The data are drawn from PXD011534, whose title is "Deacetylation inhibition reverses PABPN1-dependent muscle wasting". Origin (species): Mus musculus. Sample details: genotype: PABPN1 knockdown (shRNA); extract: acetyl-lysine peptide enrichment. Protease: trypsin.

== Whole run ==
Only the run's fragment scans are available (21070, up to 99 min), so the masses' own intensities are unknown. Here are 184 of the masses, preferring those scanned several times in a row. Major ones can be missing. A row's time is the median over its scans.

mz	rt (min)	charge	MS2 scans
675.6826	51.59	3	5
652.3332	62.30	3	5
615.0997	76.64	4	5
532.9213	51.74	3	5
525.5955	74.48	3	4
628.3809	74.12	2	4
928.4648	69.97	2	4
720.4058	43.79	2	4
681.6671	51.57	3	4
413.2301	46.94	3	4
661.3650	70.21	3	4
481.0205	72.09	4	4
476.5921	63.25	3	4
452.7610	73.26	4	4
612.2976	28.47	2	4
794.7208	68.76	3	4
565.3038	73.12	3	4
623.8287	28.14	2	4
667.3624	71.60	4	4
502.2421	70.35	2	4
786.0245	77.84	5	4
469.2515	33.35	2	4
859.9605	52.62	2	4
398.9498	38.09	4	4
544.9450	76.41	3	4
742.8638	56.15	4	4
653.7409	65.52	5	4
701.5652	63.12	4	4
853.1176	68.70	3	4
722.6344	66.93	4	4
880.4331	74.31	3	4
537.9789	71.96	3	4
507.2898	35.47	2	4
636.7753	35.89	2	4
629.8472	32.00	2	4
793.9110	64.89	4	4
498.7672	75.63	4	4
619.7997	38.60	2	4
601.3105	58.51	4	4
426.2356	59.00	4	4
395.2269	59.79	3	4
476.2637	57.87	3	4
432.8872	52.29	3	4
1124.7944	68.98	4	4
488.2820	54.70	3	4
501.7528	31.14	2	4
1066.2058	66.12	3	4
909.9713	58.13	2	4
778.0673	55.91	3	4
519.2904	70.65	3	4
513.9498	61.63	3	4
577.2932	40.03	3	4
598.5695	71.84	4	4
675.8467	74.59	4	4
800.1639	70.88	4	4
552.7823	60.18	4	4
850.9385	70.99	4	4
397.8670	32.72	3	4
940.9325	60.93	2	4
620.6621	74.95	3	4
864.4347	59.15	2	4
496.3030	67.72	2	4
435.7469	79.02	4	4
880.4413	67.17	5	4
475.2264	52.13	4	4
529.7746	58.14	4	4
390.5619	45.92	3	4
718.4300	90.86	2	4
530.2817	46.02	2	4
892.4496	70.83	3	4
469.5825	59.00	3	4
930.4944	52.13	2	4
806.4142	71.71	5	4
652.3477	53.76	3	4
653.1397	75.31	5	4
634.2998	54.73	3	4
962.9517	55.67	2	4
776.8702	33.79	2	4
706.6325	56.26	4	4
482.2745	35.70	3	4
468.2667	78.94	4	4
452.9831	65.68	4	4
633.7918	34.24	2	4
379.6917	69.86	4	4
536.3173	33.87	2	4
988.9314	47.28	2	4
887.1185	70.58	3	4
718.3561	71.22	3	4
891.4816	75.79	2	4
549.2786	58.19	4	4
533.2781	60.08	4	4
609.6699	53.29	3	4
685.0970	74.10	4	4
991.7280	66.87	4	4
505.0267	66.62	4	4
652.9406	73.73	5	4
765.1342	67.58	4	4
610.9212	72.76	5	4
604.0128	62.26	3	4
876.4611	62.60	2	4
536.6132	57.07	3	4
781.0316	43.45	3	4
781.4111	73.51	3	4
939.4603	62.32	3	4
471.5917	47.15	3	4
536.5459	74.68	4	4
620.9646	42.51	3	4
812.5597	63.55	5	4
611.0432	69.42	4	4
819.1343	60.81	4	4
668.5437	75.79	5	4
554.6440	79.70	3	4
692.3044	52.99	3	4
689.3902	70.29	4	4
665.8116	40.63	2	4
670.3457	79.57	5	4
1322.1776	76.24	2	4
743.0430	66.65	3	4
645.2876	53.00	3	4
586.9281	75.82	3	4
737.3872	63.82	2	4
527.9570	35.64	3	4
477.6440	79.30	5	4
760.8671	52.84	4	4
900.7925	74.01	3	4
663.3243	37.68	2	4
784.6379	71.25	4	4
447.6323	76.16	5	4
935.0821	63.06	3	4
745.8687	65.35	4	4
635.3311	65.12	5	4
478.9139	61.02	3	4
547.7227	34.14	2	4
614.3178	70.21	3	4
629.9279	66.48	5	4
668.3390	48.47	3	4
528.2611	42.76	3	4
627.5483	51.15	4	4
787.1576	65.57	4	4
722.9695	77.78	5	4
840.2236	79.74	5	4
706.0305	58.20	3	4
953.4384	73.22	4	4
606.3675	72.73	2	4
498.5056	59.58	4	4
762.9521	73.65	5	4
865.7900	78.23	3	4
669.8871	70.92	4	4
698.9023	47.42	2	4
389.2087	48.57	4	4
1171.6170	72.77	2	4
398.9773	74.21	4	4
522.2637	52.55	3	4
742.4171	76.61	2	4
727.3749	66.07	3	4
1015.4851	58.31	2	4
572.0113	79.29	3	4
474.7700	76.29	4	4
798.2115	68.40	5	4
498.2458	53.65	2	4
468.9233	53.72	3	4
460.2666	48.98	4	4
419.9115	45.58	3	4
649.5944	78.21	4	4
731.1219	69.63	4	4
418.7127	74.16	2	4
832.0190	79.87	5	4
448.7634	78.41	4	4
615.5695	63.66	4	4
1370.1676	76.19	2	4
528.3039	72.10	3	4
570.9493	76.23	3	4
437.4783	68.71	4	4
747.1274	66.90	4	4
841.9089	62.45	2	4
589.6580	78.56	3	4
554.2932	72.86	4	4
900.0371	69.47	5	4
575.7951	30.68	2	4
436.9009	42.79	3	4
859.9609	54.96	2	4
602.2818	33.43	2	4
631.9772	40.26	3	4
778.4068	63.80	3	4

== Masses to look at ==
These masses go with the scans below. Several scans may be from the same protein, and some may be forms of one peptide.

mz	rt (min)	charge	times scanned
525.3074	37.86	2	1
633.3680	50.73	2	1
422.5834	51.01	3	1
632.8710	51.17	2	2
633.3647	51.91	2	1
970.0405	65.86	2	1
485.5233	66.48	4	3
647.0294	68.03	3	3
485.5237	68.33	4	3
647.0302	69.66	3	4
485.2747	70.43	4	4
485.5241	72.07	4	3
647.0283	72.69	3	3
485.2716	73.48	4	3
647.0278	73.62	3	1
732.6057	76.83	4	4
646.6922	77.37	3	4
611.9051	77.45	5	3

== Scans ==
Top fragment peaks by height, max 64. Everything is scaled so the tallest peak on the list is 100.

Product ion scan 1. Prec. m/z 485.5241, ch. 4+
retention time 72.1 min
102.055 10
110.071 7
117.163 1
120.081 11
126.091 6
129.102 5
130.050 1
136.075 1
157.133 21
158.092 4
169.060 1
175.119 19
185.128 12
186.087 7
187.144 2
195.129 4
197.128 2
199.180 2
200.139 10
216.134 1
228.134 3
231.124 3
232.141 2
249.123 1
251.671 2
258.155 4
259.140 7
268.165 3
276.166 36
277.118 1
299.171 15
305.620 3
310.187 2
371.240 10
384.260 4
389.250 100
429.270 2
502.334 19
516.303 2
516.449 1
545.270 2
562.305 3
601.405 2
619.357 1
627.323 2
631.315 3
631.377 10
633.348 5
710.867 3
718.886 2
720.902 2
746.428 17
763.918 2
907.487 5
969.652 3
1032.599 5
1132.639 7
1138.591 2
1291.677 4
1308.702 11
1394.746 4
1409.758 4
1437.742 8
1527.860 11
Peak identities: 102.055 -> imm. E, 110.071 -> imm. H, 120.081 -> imm. F, 157.133 -> a2, 158.092 -> y1-NH3, 175.119 -> y1, 185.128 -> b2, 186.087 -> int. AN, 195.129 -> y3 2+, 200.139 -> int. NL-CO, 228.134 -> int. NL, 249.123 -> int. FE-CO, 251.671 -> y4 2+, 258.155 -> y2-H2O, 259.140 -> y2-NH3, 276.166 -> y2, 277.118 -> int. FE, 299.171 -> b3, 371.240 -> y3-H2O, 389.250 -> y3, 502.334 -> y4, 631.377 -> y5, 710.867 -> b12-NH3 2+, 720.902 -> y11 2+, 907.487 -> y7, 1032.599 -> b9, 1132.639 -> y9, 1291.677 -> b11-NH3, 1308.702 -> b11, 1409.758 -> a12, 1437.742 -> b12
Matches:
#1 LANLSK(+43.01)HPKFEEILTR (prob. 0.70)
#2 LANLSKHPK(+43.01)FEEILTR (prob. 0.15)
The fragments leave the site open.

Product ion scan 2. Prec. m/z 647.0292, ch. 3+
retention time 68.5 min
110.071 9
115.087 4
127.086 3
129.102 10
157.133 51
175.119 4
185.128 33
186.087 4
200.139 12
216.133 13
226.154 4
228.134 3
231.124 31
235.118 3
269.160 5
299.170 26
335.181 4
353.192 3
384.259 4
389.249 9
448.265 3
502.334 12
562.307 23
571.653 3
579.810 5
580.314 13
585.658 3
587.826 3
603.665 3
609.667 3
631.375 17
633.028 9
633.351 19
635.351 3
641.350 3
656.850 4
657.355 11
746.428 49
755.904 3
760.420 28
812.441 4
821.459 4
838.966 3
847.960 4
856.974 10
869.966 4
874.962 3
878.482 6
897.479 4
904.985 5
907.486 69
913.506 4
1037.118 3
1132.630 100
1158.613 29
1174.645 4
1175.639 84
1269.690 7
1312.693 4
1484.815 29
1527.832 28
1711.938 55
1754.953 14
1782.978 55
Peak identities: 110.071 -> imm. H, 157.133 -> a2, 175.119 -> y1, 185.128 -> b2, 186.087 -> int. AN, 200.139 -> int. NL-CO, 216.133 -> int. SK, 228.134 -> int. NL, 235.118 -> int. HP, 269.160 -> int. PK(+43.01), 299.170 -> b3, 335.181 -> int. SKH-H2O, 353.192 -> int. SKH, 389.249 -> y3, 502.334 -> y4, 579.810 -> y9-NH3 2+, 585.658 -> y14 3+, 631.375 -> y5, 641.350 -> p-NH3 3+, 656.850 -> y10 2+, 746.428 -> b7-H2O, 755.904 -> y12-NH3 2+, 760.420 -> y6, 812.441 -> y13-NH3 2+, 904.985 -> y15-NH3 2+, 907.486 -> y7, 913.506 -> y15 2+, 1158.613 -> y9-NH3, 1175.639 -> y9, 1312.693 -> y10, 1527.832 -> y12, 1754.953 -> y14
Matches:
#1 LANLSKHPK(+43.01)FEEILTR (prob. 0.80)
#2 LANLSK(+43.01)HPKFEEILTR (prob. 0.05)
The fragments leave the site open.

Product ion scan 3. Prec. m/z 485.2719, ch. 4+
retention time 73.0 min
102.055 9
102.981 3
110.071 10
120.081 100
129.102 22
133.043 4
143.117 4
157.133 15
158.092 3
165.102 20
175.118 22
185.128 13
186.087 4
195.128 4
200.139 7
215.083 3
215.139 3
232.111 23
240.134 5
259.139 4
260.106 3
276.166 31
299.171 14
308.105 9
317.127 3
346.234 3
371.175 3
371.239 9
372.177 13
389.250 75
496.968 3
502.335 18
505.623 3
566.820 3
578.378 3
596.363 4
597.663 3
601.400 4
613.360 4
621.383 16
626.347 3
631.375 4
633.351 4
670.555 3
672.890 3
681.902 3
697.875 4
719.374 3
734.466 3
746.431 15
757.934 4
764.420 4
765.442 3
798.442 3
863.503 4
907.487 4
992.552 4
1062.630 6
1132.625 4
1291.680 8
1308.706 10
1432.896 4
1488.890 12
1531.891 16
Peak identities: 102.055 -> imm. E, 110.071 -> imm. H, 120.081 -> imm. F, 143.117 -> imm. K(ac), 157.133 -> a2, 158.092 -> y1-NH3, 175.118 -> y1, 185.128 -> b2, 186.087 -> int. AN, 195.128 -> y3 2+, 215.139 -> int. LT, 259.139 -> y2-NH3, 276.166 -> y2, 299.171 -> b3, 371.239 -> y3-H2O, 372.177 -> int. EEI, 389.250 -> y3, 502.335 -> y4, 566.820 -> y9 2+, 613.360 -> y5-H2O, 626.347 -> y10-H2O 2+, 631.375 -> y5, 907.487 -> y7, 1132.625 -> y9
Matches:
#1 LANLSK(+42.01)HPKFEEILTR (prob. 0.90)

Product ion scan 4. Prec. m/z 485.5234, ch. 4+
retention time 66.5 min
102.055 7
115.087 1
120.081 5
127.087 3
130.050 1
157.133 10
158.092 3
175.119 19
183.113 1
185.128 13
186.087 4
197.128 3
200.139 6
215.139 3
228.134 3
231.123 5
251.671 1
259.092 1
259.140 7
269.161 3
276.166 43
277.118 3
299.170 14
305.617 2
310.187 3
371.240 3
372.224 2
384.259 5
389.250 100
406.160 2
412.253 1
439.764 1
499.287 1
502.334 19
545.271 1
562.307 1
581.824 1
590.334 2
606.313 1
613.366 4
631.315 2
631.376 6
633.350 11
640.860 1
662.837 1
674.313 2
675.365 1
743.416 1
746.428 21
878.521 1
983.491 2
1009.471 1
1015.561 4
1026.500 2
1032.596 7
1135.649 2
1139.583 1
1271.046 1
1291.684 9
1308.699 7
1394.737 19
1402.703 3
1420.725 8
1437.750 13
Against scan 3, the neutral mass is about 1.01 Da heavier. Shared peaks include that scan's b2, b3, y1, y2, y3, y4 and y5.
Peak identities: 102.055 -> imm. E, 120.081 -> imm. F, 157.133 -> a2, 158.092 -> y1-NH3, 175.119 -> y1, 185.128 -> b2, 186.087 -> int. AN, 197.128 -> int. LT-H2O, 200.139 -> int. NL-CO, 215.139 -> int. LT, 228.134 -> int. NL, 251.671 -> y4 2+, 259.092 -> int. EE, 259.140 -> y2-NH3, 269.161 -> int. PK(+43.01), 276.166 -> y2, 277.118 -> int. FE, 299.170 -> b3, 371.240 -> y3-H2O, 372.224 -> y3-NH3, 384.259 -> a4, 389.250 -> y3, 406.160 -> int. FEE, 412.253 -> b4, 499.287 -> b5, 502.334 -> y4, 545.271 -> int. PK(+43.01)FE, 581.824 -> b10-NH3 2+, 590.334 -> b10 2+, 613.366 -> y5-H2O, 631.376 -> y5, 674.313 -> int. PK(+43.01)FEE, 746.428 -> b7-H2O, 1015.561 -> b9-NH3, 1032.596 -> b9, 1291.684 -> b11-NH3, 1308.699 -> b11, 1420.725 -> b12-NH3, 1437.750 -> b12
Matches:
#1 LANLSKHPK(+43.01)FEEILTR (prob. 0.75)
#2 LANLSK(+43.01)HPKFEEILTR (prob. 0.15)
The fragments leave the site open.

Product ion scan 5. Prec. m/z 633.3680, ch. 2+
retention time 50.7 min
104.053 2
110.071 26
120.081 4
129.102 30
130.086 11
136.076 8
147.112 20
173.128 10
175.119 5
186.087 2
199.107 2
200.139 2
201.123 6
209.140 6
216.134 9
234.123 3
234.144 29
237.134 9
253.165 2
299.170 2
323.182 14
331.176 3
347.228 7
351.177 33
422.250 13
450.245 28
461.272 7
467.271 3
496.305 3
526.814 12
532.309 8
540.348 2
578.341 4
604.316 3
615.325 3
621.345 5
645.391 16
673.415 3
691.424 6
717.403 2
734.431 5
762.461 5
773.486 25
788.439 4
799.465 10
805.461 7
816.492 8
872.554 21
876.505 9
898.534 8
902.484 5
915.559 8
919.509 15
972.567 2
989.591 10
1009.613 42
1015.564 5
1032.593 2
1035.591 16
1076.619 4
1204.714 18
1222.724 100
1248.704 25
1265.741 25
Peak identities: 110.071 -> imm. H, 129.102 -> y1-H2O, 130.086 -> y1-NH3, 147.112 -> y1, 173.128 -> int. LS-CO, 186.087 -> int. AN, 201.123 -> int. LS, 209.140 -> int. VH-CO, 216.134 -> y2-H2O, 234.144 -> y2, 237.134 -> int. VH, 299.170 -> int. LAN, 323.182 -> a4, 347.228 -> y3, 351.177 -> b4, 422.250 -> a5, 450.245 -> b5, 461.272 -> y4, 526.814 -> y9 2+, 532.309 -> y5, 604.316 -> b6-NH3, 621.345 -> b6, 645.391 -> y6, 717.403 -> b7-NH3, 734.431 -> b7, 788.439 -> b8-NH3, 799.465 -> y7-NH3, 805.461 -> b8, 816.492 -> y7, 898.534 -> y8-NH3, 902.484 -> b9-NH3, 915.559 -> y8, 919.509 -> b9, 1015.564 -> b10-NH3, 1032.593 -> b10, 1035.591 -> y9-NH3
Matches:
#1 GGVHVK(+43.01)LANLSK (prob. 0.90)

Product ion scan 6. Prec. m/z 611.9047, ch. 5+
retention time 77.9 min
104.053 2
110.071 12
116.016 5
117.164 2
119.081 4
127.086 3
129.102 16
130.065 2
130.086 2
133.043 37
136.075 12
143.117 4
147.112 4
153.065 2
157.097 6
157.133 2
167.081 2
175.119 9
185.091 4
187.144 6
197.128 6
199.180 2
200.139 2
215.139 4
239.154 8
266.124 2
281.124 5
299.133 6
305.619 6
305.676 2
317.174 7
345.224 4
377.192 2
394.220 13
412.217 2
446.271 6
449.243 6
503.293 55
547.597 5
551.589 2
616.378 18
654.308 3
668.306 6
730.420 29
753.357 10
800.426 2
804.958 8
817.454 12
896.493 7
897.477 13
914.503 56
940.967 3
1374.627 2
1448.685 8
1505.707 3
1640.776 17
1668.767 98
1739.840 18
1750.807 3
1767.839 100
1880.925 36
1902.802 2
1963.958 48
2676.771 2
Peak identities: 104.053 -> imm. M, 110.071 -> imm. H, 133.043 -> imm. C(cam), 136.075 -> imm. Y, 157.097 -> int. PS-CO, 167.081 -> int. PS-H2O, 175.119 -> y1, 185.091 -> int. PS, 187.144 -> int. LT-CO, 197.128 -> int. LT-H2O, 200.139 -> b2, 215.139 -> int. LT, 266.124 -> int. AGH, 281.124 -> int. PSN-H2O, 299.133 -> int. PSN, 345.224 -> y3, 377.192 -> b4-NH3, 394.220 -> b4, 412.217 -> int. PSNL, 446.271 -> y4, 449.243 -> y9-NH3 2+, 503.293 -> y5, 616.378 -> y6, 668.306 -> b11 2+, 730.420 -> y7, 753.357 -> b13 2+, 800.426 -> y8-NH3, 817.454 -> y8, 896.493 -> y9-H2O, 897.477 -> y9-NH3, 914.503 -> y9, 940.967 -> b16 2+, 1448.685 -> b12, 1505.707 -> b13, 1640.776 -> a14, 1668.767 -> b14, 1739.840 -> a15, 1750.807 -> b15-NH3, 1767.839 -> b15, 1880.925 -> b16, 1963.958 -> b17-H2O
Matches:
#1 KAGHPFMWNEHLGYVLTC(+57.02)PSNLGTGLR (prob. 0.99)

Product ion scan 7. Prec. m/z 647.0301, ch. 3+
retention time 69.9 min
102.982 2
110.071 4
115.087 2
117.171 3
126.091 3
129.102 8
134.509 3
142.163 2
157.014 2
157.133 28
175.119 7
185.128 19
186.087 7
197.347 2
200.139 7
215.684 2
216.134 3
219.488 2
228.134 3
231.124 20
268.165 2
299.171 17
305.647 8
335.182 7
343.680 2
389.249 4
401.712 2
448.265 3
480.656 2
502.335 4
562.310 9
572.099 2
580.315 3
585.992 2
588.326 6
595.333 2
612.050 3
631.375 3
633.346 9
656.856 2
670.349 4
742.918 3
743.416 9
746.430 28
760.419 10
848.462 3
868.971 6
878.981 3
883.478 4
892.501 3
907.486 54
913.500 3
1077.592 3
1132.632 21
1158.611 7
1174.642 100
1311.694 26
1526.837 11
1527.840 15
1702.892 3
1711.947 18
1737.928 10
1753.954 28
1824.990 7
Peak identities: 110.071 -> imm. H, 126.091 -> imm. K(ac)-NH3, 157.133 -> a2, 175.119 -> y1, 185.128 -> b2, 186.087 -> int. AN, 200.139 -> int. NL-CO, 216.134 -> int. SK, 228.134 -> int. NL, 268.165 -> int. PK(+42.01), 299.171 -> b3, 389.249 -> y3, 502.335 -> y4, 631.375 -> y5, 746.430 -> b7-H2O, 760.419 -> y6, 868.971 -> y14-NH3 2+, 907.486 -> y7, 1077.592 -> y8, 1174.642 -> y9, 1311.694 -> y10, 1526.837 -> y12, 1527.840 -> y12 iso1, 1753.954 -> y14, 1824.990 -> y15
Matches:
#1 LANLSKHPK(+42.01)FEEILTR selected as M+1 (prob. 0.99)

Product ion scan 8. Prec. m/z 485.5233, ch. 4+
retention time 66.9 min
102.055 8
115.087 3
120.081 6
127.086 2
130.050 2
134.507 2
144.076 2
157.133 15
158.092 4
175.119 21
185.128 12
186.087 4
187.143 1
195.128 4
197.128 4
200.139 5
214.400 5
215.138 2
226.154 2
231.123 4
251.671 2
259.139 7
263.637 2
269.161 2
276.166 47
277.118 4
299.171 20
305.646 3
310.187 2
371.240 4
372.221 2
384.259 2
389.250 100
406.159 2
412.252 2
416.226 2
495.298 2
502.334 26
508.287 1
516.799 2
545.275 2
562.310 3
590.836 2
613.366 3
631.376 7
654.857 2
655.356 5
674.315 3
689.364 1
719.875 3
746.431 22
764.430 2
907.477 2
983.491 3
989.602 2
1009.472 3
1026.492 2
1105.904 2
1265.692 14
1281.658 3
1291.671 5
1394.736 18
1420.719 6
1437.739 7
Relative to scan 3, the neutral mass is about 1.01 Da heavier. Shared peaks include scan 3's b3, y1, y2, y3, y3 2+, y4, y5 and y7.
Peak identities: 102.055 -> imm. E, 120.081 -> imm. F, 157.133 -> a2, 158.092 -> y1-NH3, 175.119 -> y1, 185.128 -> b2, 186.087 -> int. AN, 187.143 -> int. LT-CO, 195.128 -> y3 2+, 197.128 -> int. LT-H2O, 215.138 -> int. LT, 251.671 -> y4 2+, 259.139 -> y2-NH3, 269.161 -> int. PK(+43.01), 276.166 -> y2, 277.118 -> int. FE, 299.171 -> b3, 371.240 -> y3-H2O, 372.221 -> y3-NH3, 384.259 -> a4, 389.250 -> y3, 406.159 -> int. FEE, 412.252 -> b4, 416.226 -> int. PK(+43.01)F, 502.334 -> y4, 508.287 -> b9-NH3 2+, 516.799 -> b9 2+, 613.366 -> y5-H2O, 631.376 -> y5, 654.857 -> b11 2+, 674.315 -> int. PK(+43.01)FEE, 746.431 -> b7-H2O, 907.477 -> y7, 1291.671 -> b11-NH3, 1420.719 -> b12-NH3, 1437.739 -> b12
Matches:
#1 LANLSKHPK(+43.01)FEEILTR (prob. 0.80)
#2 LANLSK(+43.01)HPKFEEILTR (prob. 0.10)
The fragments leave the site open.

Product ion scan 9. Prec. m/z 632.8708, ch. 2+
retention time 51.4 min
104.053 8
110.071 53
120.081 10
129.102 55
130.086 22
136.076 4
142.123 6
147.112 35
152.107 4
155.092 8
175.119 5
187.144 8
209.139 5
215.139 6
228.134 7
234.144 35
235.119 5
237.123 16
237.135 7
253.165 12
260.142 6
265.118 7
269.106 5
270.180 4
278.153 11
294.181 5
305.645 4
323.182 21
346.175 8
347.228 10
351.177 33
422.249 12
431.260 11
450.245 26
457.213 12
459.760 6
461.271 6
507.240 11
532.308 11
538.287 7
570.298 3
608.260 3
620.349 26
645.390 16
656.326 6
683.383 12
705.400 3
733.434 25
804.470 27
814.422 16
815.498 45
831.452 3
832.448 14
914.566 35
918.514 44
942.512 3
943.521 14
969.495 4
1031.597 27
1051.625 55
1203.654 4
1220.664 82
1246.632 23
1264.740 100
Against scan 5, this peptide measures about 0.99 Da lighter. Recurring here: scan 5's b4, b5, y1, y2, y3, y4, y5 and y6. Moved by the same mass: scan 5's b6 to 620.349, b7 to 733.434, b8 to 804.470, b9 to 918.514, b10 to 1031.597.
Peak identities: 110.071 -> imm. H, 129.102 -> y1-H2O, 130.086 -> y1-NH3, 147.112 -> y1, 209.139 -> int. VH-CO, 228.134 -> int. NL, 234.144 -> y2, 237.135 -> int. VH, 270.180 -> int. VK(+42.01), 323.182 -> a4, 347.228 -> y3, 351.177 -> b4, 422.249 -> a5, 450.245 -> b5, 459.760 -> b9 2+, 461.271 -> y4, 532.308 -> y5, 620.349 -> b6, 645.390 -> y6, 733.434 -> b7, 804.470 -> b8, 815.498 -> y7, 914.566 -> y8, 918.514 -> b9, 1031.597 -> b10, 1051.625 -> y9, 1264.740 -> p
Matches:
#1 GGVHVK(+42.01)LANLSK (prob. 0.99)

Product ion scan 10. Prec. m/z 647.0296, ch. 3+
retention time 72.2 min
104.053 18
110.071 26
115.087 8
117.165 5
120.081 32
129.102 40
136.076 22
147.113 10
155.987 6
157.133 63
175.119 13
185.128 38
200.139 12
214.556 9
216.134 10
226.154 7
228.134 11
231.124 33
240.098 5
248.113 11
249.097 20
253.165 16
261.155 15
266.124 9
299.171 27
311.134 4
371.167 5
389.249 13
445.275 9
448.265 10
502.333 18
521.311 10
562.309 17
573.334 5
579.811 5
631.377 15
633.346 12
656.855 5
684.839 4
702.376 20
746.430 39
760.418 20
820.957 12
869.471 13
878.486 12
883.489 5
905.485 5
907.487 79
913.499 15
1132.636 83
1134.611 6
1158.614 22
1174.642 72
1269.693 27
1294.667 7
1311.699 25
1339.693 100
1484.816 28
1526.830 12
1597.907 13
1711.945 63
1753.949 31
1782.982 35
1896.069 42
Peak identities: 110.071 -> imm. H, 120.081 -> imm. F, 157.133 -> a2, 175.119 -> y1, 185.128 -> b2, 299.171 -> b3, 389.249 -> y3, 502.333 -> y4, 631.377 -> y5, 746.430 -> b7-H2O, 760.418 -> y6, 907.487 -> y7, 1174.642 -> y9, 1294.667 -> y10-NH3, 1311.699 -> y10, 1526.830 -> y12, 1753.949 -> y14
Matches:
#1 LANLSKHPK(+42.01)FEEILTR selected as M+1 (prob. 0.85)
#2 LANLSK(+42.01)HPKFEEILTR selected as M+1 (prob. 0.15)
The fragments leave the site open.

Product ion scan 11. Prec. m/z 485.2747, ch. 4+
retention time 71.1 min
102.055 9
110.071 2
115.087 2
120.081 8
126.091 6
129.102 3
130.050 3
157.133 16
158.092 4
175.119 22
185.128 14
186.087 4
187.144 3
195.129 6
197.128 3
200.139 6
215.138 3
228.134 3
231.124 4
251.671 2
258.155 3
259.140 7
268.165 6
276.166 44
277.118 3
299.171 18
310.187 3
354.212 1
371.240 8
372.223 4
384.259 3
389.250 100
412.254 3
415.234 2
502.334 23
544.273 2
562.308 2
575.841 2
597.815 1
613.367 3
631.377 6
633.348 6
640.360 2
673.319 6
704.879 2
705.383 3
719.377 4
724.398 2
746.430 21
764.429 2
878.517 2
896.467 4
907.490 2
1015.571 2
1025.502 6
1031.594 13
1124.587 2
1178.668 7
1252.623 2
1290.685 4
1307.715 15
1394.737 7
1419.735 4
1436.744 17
The same precursor as scan 3, but 2 min earlier. A modification may sit on another residue here, which would move the fragments between the two sites. Recurring here: scan 3's b3, y1, y2, y3, y3 2+, y4, y5 and y7.
Peak identities: 102.055 -> imm. E, 110.071 -> imm. H, 120.081 -> imm. F, 126.091 -> imm. K(ac)-NH3, 157.133 -> a2, 158.092 -> y1-NH3, 175.119 -> y1, 185.128 -> b2, 186.087 -> int. AN, 187.144 -> int. LT-CO, 195.129 -> y3 2+, 197.128 -> int. LT-H2O, 200.139 -> int. NL-CO, 215.138 -> int. LT, 228.134 -> int. NL, 251.671 -> y4 2+, 258.155 -> y2-H2O, 259.140 -> y2-NH3, 268.165 -> int. PK(+42.01), 276.166 -> y2, 277.118 -> int. FE, 299.171 -> b3, 371.240 -> y3-H2O, 372.223 -> y3-NH3, 384.259 -> a4, 389.250 -> y3, 412.254 -> b4, 415.234 -> int. PK(+42.01)F, 502.334 -> y4, 544.273 -> int. PK(+42.01)FE, 613.367 -> y5-H2O, 631.377 -> y5, 673.319 -> int. PK(+42.01)FEE, 746.430 -> b7-H2O, 907.490 -> y7, 1031.594 -> b9, 1178.668 -> b10, 1290.685 -> b11-NH3, 1307.715 -> b11, 1419.735 -> b12-NH3, 1436.744 -> b12
Matches:
#1 LANLSKHPK(+42.01)FEEILTR (prob. 0.90)
#2 LANLSK(+42.01)HPKFEEILTR (prob. 0.10)
The fragments leave the site open.

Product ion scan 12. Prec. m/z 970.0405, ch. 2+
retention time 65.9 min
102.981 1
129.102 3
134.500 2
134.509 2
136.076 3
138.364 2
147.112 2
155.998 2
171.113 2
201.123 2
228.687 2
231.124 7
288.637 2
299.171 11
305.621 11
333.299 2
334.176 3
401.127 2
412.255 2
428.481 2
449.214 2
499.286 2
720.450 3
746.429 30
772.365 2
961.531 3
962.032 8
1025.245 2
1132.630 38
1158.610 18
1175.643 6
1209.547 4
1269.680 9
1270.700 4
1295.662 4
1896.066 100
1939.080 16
Peak identities: 299.171 -> b3, 412.255 -> b4, 499.286 -> b5, 1132.630 -> y9, 1269.680 -> y10
Matches:
#1 LANLSK(+42.01)HPKFEEILTR selected as M+1 (prob. 0.80)
#2 none of these (prob. 0.20)

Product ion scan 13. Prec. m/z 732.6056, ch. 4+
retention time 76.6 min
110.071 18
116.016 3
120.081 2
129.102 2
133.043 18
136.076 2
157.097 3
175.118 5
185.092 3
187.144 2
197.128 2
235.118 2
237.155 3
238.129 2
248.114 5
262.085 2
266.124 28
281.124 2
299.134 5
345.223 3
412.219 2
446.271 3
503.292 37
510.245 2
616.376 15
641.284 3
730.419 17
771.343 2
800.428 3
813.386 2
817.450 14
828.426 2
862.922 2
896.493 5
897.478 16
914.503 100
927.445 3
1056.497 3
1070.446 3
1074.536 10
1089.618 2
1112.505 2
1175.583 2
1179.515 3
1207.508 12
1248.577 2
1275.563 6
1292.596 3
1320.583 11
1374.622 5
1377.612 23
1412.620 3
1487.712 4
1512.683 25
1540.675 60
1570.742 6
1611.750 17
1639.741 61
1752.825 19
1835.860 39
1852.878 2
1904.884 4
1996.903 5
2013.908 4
Against scan 6, this peptide measures about 128.09 Da lighter. Shared peaks include that scan's y1, y3, y4, y5, y6, y7, y8 and y9. Shifted by that mass: that scan's b4 to 266.124 (b3 here), b12 to 1320.583 (b11 here), b13 to 1377.612 (b12 here), b14 to 1540.675 (b13 here), b15 to 1639.741 (b14 here).
Peak identities: 110.071 -> imm. H, 120.081 -> imm. F, 133.043 -> imm. C(cam), 136.076 -> imm. Y, 157.097 -> int. PS-CO, 175.118 -> y1, 185.092 -> int. PS, 235.118 -> int. HP, 238.129 -> a3, 248.114 -> b3-H2O, 262.085 -> int. TC(+57.02), 266.124 -> b3, 281.124 -> int. PSN-H2O, 299.134 -> int. PSN, 345.223 -> y3, 412.219 -> int. PSNL, 446.271 -> y4, 503.292 -> y5, 510.245 -> b5, 616.376 -> y6, 641.284 -> b6, 730.419 -> y7, 771.343 -> b20 3+, 800.428 -> y8-NH3, 817.450 -> y8, 896.493 -> y9-H2O, 897.478 -> y9-NH3, 914.503 -> y9, 927.445 -> b16 2+, 1070.446 -> b9, 1074.536 -> y10, 1175.583 -> y11, 1179.515 -> a10, 1207.508 -> b10, 1292.596 -> a11, 1320.583 -> b11, 1377.612 -> b12, 1512.683 -> a13, 1540.675 -> b13, 1611.750 -> a14, 1639.741 -> b14, 1752.825 -> b15, 1835.860 -> b16-H2O, 2013.908 -> b17
Matches:
#1 AGHPFMWNEHLGYVLTC(+57.02)PSNLGTGLR (prob. 0.99)

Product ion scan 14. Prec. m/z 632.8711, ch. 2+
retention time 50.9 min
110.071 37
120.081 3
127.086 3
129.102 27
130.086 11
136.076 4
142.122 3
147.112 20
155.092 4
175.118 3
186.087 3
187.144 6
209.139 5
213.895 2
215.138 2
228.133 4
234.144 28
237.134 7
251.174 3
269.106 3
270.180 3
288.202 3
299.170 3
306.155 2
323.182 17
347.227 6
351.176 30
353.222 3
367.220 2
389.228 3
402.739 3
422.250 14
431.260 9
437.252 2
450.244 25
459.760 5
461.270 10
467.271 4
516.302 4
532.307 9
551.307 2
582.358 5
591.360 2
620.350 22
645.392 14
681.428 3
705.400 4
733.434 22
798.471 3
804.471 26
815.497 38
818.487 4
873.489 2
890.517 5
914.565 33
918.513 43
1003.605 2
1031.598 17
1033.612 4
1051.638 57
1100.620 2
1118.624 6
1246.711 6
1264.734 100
Same precursor as scan 9 and at about the same time. The peaks in common include scan 9's y1, y2, y3, y4, y5, y6, y7 and y8.
Peak identities: 110.071 -> imm. H, 129.102 -> y1-H2O, 130.086 -> y1-NH3, 147.112 -> y1, 186.087 -> int. AN, 209.139 -> int. VH-CO, 228.133 -> int. NL, 234.144 -> y2, 237.134 -> int. VH, 270.180 -> int. VK(+42.01), 299.170 -> int. LAN, 323.182 -> a4, 347.227 -> y3, 351.176 -> b4, 367.220 -> b7 2+, 402.739 -> b8 2+, 422.250 -> a5, 450.244 -> b5, 459.760 -> b9 2+, 461.270 -> y4, 516.302 -> b10 2+, 532.307 -> y5, 551.307 -> b11-NH3 2+, 620.350 -> b6, 645.392 -> y6, 733.434 -> b7, 798.471 -> y7-NH3, 804.471 -> b8, 815.497 -> y7, 890.517 -> a9, 914.565 -> y8, 918.513 -> b9, 1003.605 -> a10, 1031.598 -> b10, 1033.612 -> y9-H2O, 1100.620 -> b11-H2O, 1118.624 -> b11, 1264.734 -> p
Matches:
#1 GGVHVK(+42.01)LANLSK (prob. 0.99)

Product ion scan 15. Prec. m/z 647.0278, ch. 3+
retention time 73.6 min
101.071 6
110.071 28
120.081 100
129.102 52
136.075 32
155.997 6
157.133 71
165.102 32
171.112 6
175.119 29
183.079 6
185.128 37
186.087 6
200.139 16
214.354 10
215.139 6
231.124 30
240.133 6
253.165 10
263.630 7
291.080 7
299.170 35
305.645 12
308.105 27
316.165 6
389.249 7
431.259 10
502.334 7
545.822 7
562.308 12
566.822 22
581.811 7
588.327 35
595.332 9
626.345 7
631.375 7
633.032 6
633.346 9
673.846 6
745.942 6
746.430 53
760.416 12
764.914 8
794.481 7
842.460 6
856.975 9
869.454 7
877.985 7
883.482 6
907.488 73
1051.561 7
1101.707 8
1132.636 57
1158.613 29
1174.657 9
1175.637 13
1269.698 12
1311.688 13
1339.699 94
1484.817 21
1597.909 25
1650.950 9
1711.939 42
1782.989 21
Peak identities: nothing assigned
Matches: no confident match

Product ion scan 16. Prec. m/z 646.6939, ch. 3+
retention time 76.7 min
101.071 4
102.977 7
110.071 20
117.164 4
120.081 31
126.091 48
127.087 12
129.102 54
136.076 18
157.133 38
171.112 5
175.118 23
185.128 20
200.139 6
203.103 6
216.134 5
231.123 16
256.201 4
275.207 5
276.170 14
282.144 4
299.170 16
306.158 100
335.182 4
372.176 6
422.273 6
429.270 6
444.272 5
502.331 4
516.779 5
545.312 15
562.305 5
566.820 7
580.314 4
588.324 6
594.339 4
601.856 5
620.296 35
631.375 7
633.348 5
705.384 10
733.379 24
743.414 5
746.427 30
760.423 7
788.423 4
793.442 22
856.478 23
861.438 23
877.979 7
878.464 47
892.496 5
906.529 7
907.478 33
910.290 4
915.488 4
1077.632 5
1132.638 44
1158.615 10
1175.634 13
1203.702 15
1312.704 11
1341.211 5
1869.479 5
The same neutral mass as scan 3, in a different charge state, but 4 min later. Shared peaks include scan 3's b3, y1, y2, y4, y5, y7, y9 and y9 2+.
Peak identities: 110.071 -> imm. H, 120.081 -> imm. F, 126.091 -> imm. K(ac)-NH3, 157.133 -> a2, 175.118 -> y1, 185.128 -> b2, 276.170 -> y2, 282.144 -> b3-NH3, 299.170 -> b3, 372.176 -> int. EEI, 502.331 -> y4, 566.820 -> y9 2+, 631.375 -> y5, 760.423 -> y6, 907.478 -> y7, 1132.638 -> y9
Matches:
#1 LANLSK(+42.01)HPKFEEILTR (prob. 0.98)

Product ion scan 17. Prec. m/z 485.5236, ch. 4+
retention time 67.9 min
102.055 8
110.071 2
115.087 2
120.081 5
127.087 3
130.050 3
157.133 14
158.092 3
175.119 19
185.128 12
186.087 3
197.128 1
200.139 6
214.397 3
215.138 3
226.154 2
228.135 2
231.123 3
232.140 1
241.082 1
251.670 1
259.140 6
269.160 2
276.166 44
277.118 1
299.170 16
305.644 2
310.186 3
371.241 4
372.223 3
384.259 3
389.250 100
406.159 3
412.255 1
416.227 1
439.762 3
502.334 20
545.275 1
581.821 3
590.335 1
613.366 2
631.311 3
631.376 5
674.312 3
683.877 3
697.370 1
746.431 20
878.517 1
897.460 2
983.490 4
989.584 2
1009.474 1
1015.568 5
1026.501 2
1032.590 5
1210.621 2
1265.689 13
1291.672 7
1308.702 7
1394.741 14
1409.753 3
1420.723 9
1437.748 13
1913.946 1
Against scan 11, the neutral mass is about 1.00 Da heavier. Recurring here: that scan's b3, b4, y1, y2, y3, y4, y4 2+ and y5. Shifted by that mass: that scan's b9 to 1032.590, b11 to 1308.702, b12 to 1437.748.
Peak identities: 102.055 -> imm. E, 110.071 -> imm. H, 120.081 -> imm. F, 157.133 -> a2, 158.092 -> y1-NH3, 175.119 -> y1, 185.128 -> b2, 186.087 -> int. AN, 197.128 -> int. LT-H2O, 200.139 -> int. NL-CO, 215.138 -> int. LT, 228.135 -> int. NL, 251.670 -> y4 2+, 259.140 -> y2-NH3, 269.160 -> int. PK(+43.01), 276.166 -> y2, 277.118 -> int. FE, 299.170 -> b3, 371.241 -> y3-H2O, 372.223 -> y3-NH3, 384.259 -> a4, 389.250 -> y3, 406.159 -> int. FEE, 412.255 -> b4, 416.227 -> int. PK(+43.01)F, 502.334 -> y4, 545.275 -> int. PK(+43.01)FE, 581.821 -> b10-NH3 2+, 590.335 -> b10 2+, 613.366 -> y5-H2O, 631.376 -> y5, 674.312 -> int. PK(+43.01)FEE, 746.431 -> b7-H2O, 1015.568 -> b9-NH3, 1032.590 -> b9, 1291.672 -> b11-NH3, 1308.702 -> b11, 1409.753 -> a12, 1420.723 -> b12-NH3, 1437.748 -> b12
Matches:
#1 LANLSKHPK(+43.01)FEEILTR (prob. 0.75)
#2 LANLSK(+43.01)HPKFEEILTR (prob. 0.15)
The fragments leave the site open.

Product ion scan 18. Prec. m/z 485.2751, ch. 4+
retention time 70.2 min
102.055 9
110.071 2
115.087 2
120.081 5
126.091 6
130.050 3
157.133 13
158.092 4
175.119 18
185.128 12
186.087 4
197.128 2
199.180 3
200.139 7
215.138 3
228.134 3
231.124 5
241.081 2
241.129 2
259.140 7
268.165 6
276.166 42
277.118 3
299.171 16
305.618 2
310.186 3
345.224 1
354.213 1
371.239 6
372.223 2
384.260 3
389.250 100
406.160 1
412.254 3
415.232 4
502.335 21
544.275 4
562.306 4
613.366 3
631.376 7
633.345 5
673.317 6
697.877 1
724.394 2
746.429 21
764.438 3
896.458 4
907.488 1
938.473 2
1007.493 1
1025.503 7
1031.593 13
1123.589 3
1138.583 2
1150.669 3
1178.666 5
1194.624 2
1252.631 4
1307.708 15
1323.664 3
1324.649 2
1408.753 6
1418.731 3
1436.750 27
The same precursor as scan 11. Recurring here: that scan's b11, b12, y1, y2, y3, y4, y5 and y7.
Peak identities: 102.055 -> imm. E, 110.071 -> imm. H, 120.081 -> imm. F, 126.091 -> imm. K(ac)-NH3, 157.133 -> a2, 158.092 -> y1-NH3, 175.119 -> y1, 185.128 -> b2, 186.087 -> int. AN, 197.128 -> int. LT-H2O, 200.139 -> int. NL-CO, 215.138 -> int. LT, 228.134 -> int. NL, 259.140 -> y2-NH3, 268.165 -> int. PK(+42.01), 276.166 -> y2, 277.118 -> int. FE, 299.171 -> b3, 371.239 -> y3-H2O, 372.223 -> y3-NH3, 384.260 -> a4, 389.250 -> y3, 406.160 -> int. FEE, 412.254 -> b4, 415.232 -> int. PK(+42.01)F, 502.335 -> y4, 544.275 -> int. PK(+42.01)FE, 613.366 -> y5-H2O, 631.376 -> y5, 673.317 -> int. PK(+42.01)FEE, 746.429 -> b7-H2O, 764.438 -> b7, 907.488 -> y7, 1031.593 -> b9, 1150.669 -> a10, 1178.666 -> b10, 1307.708 -> b11, 1408.753 -> a12, 1418.731 -> b12-H2O, 1436.750 -> b12
Matches:
#1 LANLSKHPK(+42.01)FEEILTR (prob. 0.95)

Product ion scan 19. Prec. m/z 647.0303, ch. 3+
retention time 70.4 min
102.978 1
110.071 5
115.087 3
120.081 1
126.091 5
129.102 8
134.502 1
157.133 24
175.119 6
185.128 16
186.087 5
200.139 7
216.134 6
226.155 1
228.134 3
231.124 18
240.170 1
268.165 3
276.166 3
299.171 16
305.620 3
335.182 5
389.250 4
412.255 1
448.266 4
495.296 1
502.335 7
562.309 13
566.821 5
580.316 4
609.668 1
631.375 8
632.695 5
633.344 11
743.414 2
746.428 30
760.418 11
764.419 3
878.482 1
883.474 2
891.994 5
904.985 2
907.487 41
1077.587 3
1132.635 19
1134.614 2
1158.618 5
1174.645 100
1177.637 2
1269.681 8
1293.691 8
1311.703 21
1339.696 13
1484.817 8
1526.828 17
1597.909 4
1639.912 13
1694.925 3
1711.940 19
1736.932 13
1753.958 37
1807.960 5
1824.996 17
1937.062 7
Peak identities: 110.071 -> imm. H, 120.081 -> imm. F, 126.091 -> imm. K(ac)-NH3, 157.133 -> a2, 175.119 -> y1, 185.128 -> b2, 186.087 -> int. AN, 200.139 -> int. NL-CO, 216.134 -> int. SK, 228.134 -> int. NL, 240.170 -> int. PK(+42.01)-CO, 268.165 -> int. PK(+42.01), 276.166 -> y2, 299.171 -> b3, 389.250 -> y3, 412.255 -> b4, 502.335 -> y4, 631.375 -> y5, 746.428 -> b7-H2O, 760.418 -> y6, 907.487 -> y7, 1077.587 -> y8, 1174.645 -> y9, 1293.691 -> y10-H2O, 1311.703 -> y10, 1526.828 -> y12, 1639.912 -> y13, 1736.932 -> y14-NH3, 1753.958 -> y14, 1807.960 -> y15-NH3, 1824.996 -> y15
Matches:
#1 LANLSKHPK(+42.01)FEEILTR selected as M+1 (prob. 0.98)

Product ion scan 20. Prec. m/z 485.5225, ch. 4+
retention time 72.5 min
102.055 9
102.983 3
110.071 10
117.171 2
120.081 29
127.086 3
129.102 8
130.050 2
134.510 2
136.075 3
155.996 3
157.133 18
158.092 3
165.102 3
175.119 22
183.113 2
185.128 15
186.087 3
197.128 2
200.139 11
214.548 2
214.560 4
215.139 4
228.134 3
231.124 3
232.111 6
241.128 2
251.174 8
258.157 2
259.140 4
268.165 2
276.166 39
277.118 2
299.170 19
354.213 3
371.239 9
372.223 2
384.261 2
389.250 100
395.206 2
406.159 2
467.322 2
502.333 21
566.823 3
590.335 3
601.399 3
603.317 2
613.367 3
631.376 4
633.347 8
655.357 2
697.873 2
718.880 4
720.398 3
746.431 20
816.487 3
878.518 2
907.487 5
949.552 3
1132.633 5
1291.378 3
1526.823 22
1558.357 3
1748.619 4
Peak identities: 102.055 -> imm. E, 110.071 -> imm. H, 120.081 -> imm. F, 157.133 -> a2, 158.092 -> y1-NH3, 175.119 -> y1, 185.128 -> b2, 186.087 -> int. AN, 197.128 -> int. LT-H2O, 200.139 -> int. NL-CO, 215.139 -> int. LT, 228.134 -> int. NL, 258.157 -> y2-H2O, 259.140 -> y2-NH3, 276.166 -> y2, 277.118 -> int. FE, 299.170 -> b3, 371.239 -> y3-H2O, 372.223 -> y3-NH3, 389.250 -> y3, 395.206 -> int. SK(+42.01)H, 406.159 -> int. FEE, 502.333 -> y4, 566.823 -> y9 2+, 613.367 -> y5-H2O, 631.376 -> y5, 718.880 -> b12 2+, 720.398 -> y11 2+, 907.487 -> y7, 1132.633 -> y9, 1526.823 -> y12
Matches:
#1 LANLSK(+42.01)HPKFEEILTR selected as M+1 (prob. 0.98)

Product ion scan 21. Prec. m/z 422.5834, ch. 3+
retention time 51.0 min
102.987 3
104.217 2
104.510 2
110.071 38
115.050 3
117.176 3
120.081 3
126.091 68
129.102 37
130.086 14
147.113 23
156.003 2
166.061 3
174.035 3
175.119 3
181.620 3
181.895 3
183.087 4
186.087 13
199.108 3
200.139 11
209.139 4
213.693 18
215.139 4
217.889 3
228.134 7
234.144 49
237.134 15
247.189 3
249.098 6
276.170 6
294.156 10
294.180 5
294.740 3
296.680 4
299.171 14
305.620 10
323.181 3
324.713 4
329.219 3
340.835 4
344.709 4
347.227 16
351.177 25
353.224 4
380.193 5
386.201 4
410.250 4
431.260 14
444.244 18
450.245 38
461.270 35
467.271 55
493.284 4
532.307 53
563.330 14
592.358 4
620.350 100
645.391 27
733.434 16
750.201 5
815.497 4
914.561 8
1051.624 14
Peak identities: 110.071 -> imm. H, 115.050 -> b2, 126.091 -> imm. K(ac)-NH3, 129.102 -> y1-H2O, 130.086 -> y1-NH3, 147.113 -> y1, 186.087 -> int. AN, 200.139 -> int. NL-CO, 209.139 -> int. VH-CO, 228.134 -> int. NL, 234.144 -> y2, 237.134 -> int. VH, 294.156 -> int. GVH, 299.171 -> int. LAN, 323.181 -> a4, 329.219 -> y3-H2O, 347.227 -> y3, 351.177 -> b4, 386.201 -> int. ANLS, 444.244 -> y4-NH3, 450.245 -> b5, 461.270 -> y4, 532.307 -> y5, 592.358 -> a6, 620.350 -> b6, 645.391 -> y6, 733.434 -> b7, 815.497 -> y7, 914.561 -> y8, 1051.624 -> y9
Matches:
#1 GGVHVK(+42.01)LANLSK selected as M+1 (prob. 0.99)

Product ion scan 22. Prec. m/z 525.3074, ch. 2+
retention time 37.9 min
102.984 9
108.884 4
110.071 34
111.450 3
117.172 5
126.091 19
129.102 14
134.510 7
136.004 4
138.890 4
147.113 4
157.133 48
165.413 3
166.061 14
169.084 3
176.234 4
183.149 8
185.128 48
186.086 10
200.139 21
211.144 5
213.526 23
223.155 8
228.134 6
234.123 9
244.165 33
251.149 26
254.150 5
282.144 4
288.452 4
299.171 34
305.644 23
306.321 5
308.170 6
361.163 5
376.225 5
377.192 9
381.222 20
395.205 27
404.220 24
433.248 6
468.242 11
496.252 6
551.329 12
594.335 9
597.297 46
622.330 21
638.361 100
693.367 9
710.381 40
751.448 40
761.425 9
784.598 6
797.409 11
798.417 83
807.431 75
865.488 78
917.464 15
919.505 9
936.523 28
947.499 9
Relative to scan 3, the neutral mass is about 888.46 Da lighter. The peaks in common include scan 3's b2 and b3. Moved by the same mass: scan 3's y9 to 244.165 (y2 here).
Peak identities: 110.071 -> imm. H, 126.091 -> imm. K(ac)-NH3, 129.102 -> y1-H2O, 147.113 -> y1, 157.133 -> a2, 185.128 -> b2, 186.086 -> int. AN, 200.139 -> int. NL-CO, 228.134 -> int. NL, 244.165 -> y2, 282.144 -> b3-NH3, 299.171 -> b3, 308.170 -> int. K(+42.01)H, 376.225 -> y6 2+, 377.192 -> int. SK(+42.01)H-H2O, 381.222 -> y3, 395.205 -> int. SK(+42.01)H, 433.248 -> y7 2+, 551.329 -> y4, 638.361 -> y5, 751.448 -> y6, 865.488 -> y7, 919.505 -> y8-NH3, 936.523 -> y8
Matches:
#1 LANLSK(+42.01)HPK (prob. 0.99)

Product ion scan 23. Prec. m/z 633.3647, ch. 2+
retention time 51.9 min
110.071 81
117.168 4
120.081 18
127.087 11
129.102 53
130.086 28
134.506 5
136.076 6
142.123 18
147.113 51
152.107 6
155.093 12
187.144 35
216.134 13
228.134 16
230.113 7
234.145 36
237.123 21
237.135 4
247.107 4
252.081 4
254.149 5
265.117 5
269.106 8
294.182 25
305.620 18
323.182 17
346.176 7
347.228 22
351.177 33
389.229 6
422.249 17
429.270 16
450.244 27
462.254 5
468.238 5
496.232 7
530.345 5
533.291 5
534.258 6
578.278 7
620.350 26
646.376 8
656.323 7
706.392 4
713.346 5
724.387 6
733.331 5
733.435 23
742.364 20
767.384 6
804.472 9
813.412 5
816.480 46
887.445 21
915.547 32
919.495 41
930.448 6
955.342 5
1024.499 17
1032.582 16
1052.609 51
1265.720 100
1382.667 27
Same precursor as scan 5. Recurring here: that scan's b5, b9, b10, y1, y2, y3, y7 and y8.
Peak identities: 110.071 -> imm. H, 129.102 -> y1-H2O, 130.086 -> y1-NH3, 147.113 -> y1, 216.134 -> y2-H2O, 228.134 -> int. NL, 234.145 -> y2, 237.135 -> int. VH, 323.182 -> a4, 347.228 -> y3, 351.177 -> b4, 422.249 -> a5, 450.244 -> b5, 816.480 -> y7, 915.547 -> y8, 919.495 -> b9, 1032.582 -> b10, 1052.609 -> y9, 1265.720 -> p
Matches:
#1 GGVHVK(+43.01)LANLSK (prob. 0.85)
#2 none of these (prob. 0.15)

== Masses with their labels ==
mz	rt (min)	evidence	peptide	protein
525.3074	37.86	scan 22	LANLSK(+42.01)HPK	Ckm
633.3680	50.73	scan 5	GGVHVK(+43.01)LANLSK	Ckm
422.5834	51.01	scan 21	GGVHVK(+42.01)LANLSK selected as M+1	Ckm
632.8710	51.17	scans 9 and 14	GGVHVK(+42.01)LANLSK	Ckm
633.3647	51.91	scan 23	GGVHVK(+43.01)LANLSK	Ckm
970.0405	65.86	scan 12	LANLSK(+42.01)HPKFEEILTR selected as M+1 (uncertain)	Ckm, if the peptide is right
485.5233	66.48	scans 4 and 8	LANLSKHPK(+43.01)FEEILTR (site uncertain)	Ckm
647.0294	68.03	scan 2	LANLSKHPK(+43.01)FEEILTR (site uncertain)	Ckm
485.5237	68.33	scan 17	LANLSKHPK(+43.01)FEEILTR (site uncertain)	Ckm
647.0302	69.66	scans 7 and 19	LANLSKHPK(+42.01)FEEILTR selected as M+1	Ckm
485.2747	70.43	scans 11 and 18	LANLSKHPK(+42.01)FEEILTR	Ckm
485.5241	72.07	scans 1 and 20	LANLSK(+42.01)HPKFEEILTR selected as M+1	Ckm
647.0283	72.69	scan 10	LANLSKHPK(+42.01)FEEILTR selected as M+1 (site uncertain)	Ckm
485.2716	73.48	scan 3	LANLSK(+42.01)HPKFEEILTR	Ckm
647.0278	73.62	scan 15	unknown	-
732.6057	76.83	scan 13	AGHPFMWNEHLGYVLTC(+57.02)PSNLGTGLR	Ckm
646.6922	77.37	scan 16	LANLSK(+42.01)HPKFEEILTR	Ckm
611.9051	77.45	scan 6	KAGHPFMWNEHLGYVLTC(+57.02)PSNLGTGLR	Ckm

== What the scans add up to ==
- Scans 1, 2, 3, 4, 5, 6, 7, 8, 9, 10, 11, 13, 14, 16, 17, 18, 19, 20, 21, 22 and 23: 5 peptides of Creatine kinase M-type (Ckm, P07310). These scans cover residues 266-314 of its 381 residues. Scan 12 may belong here too.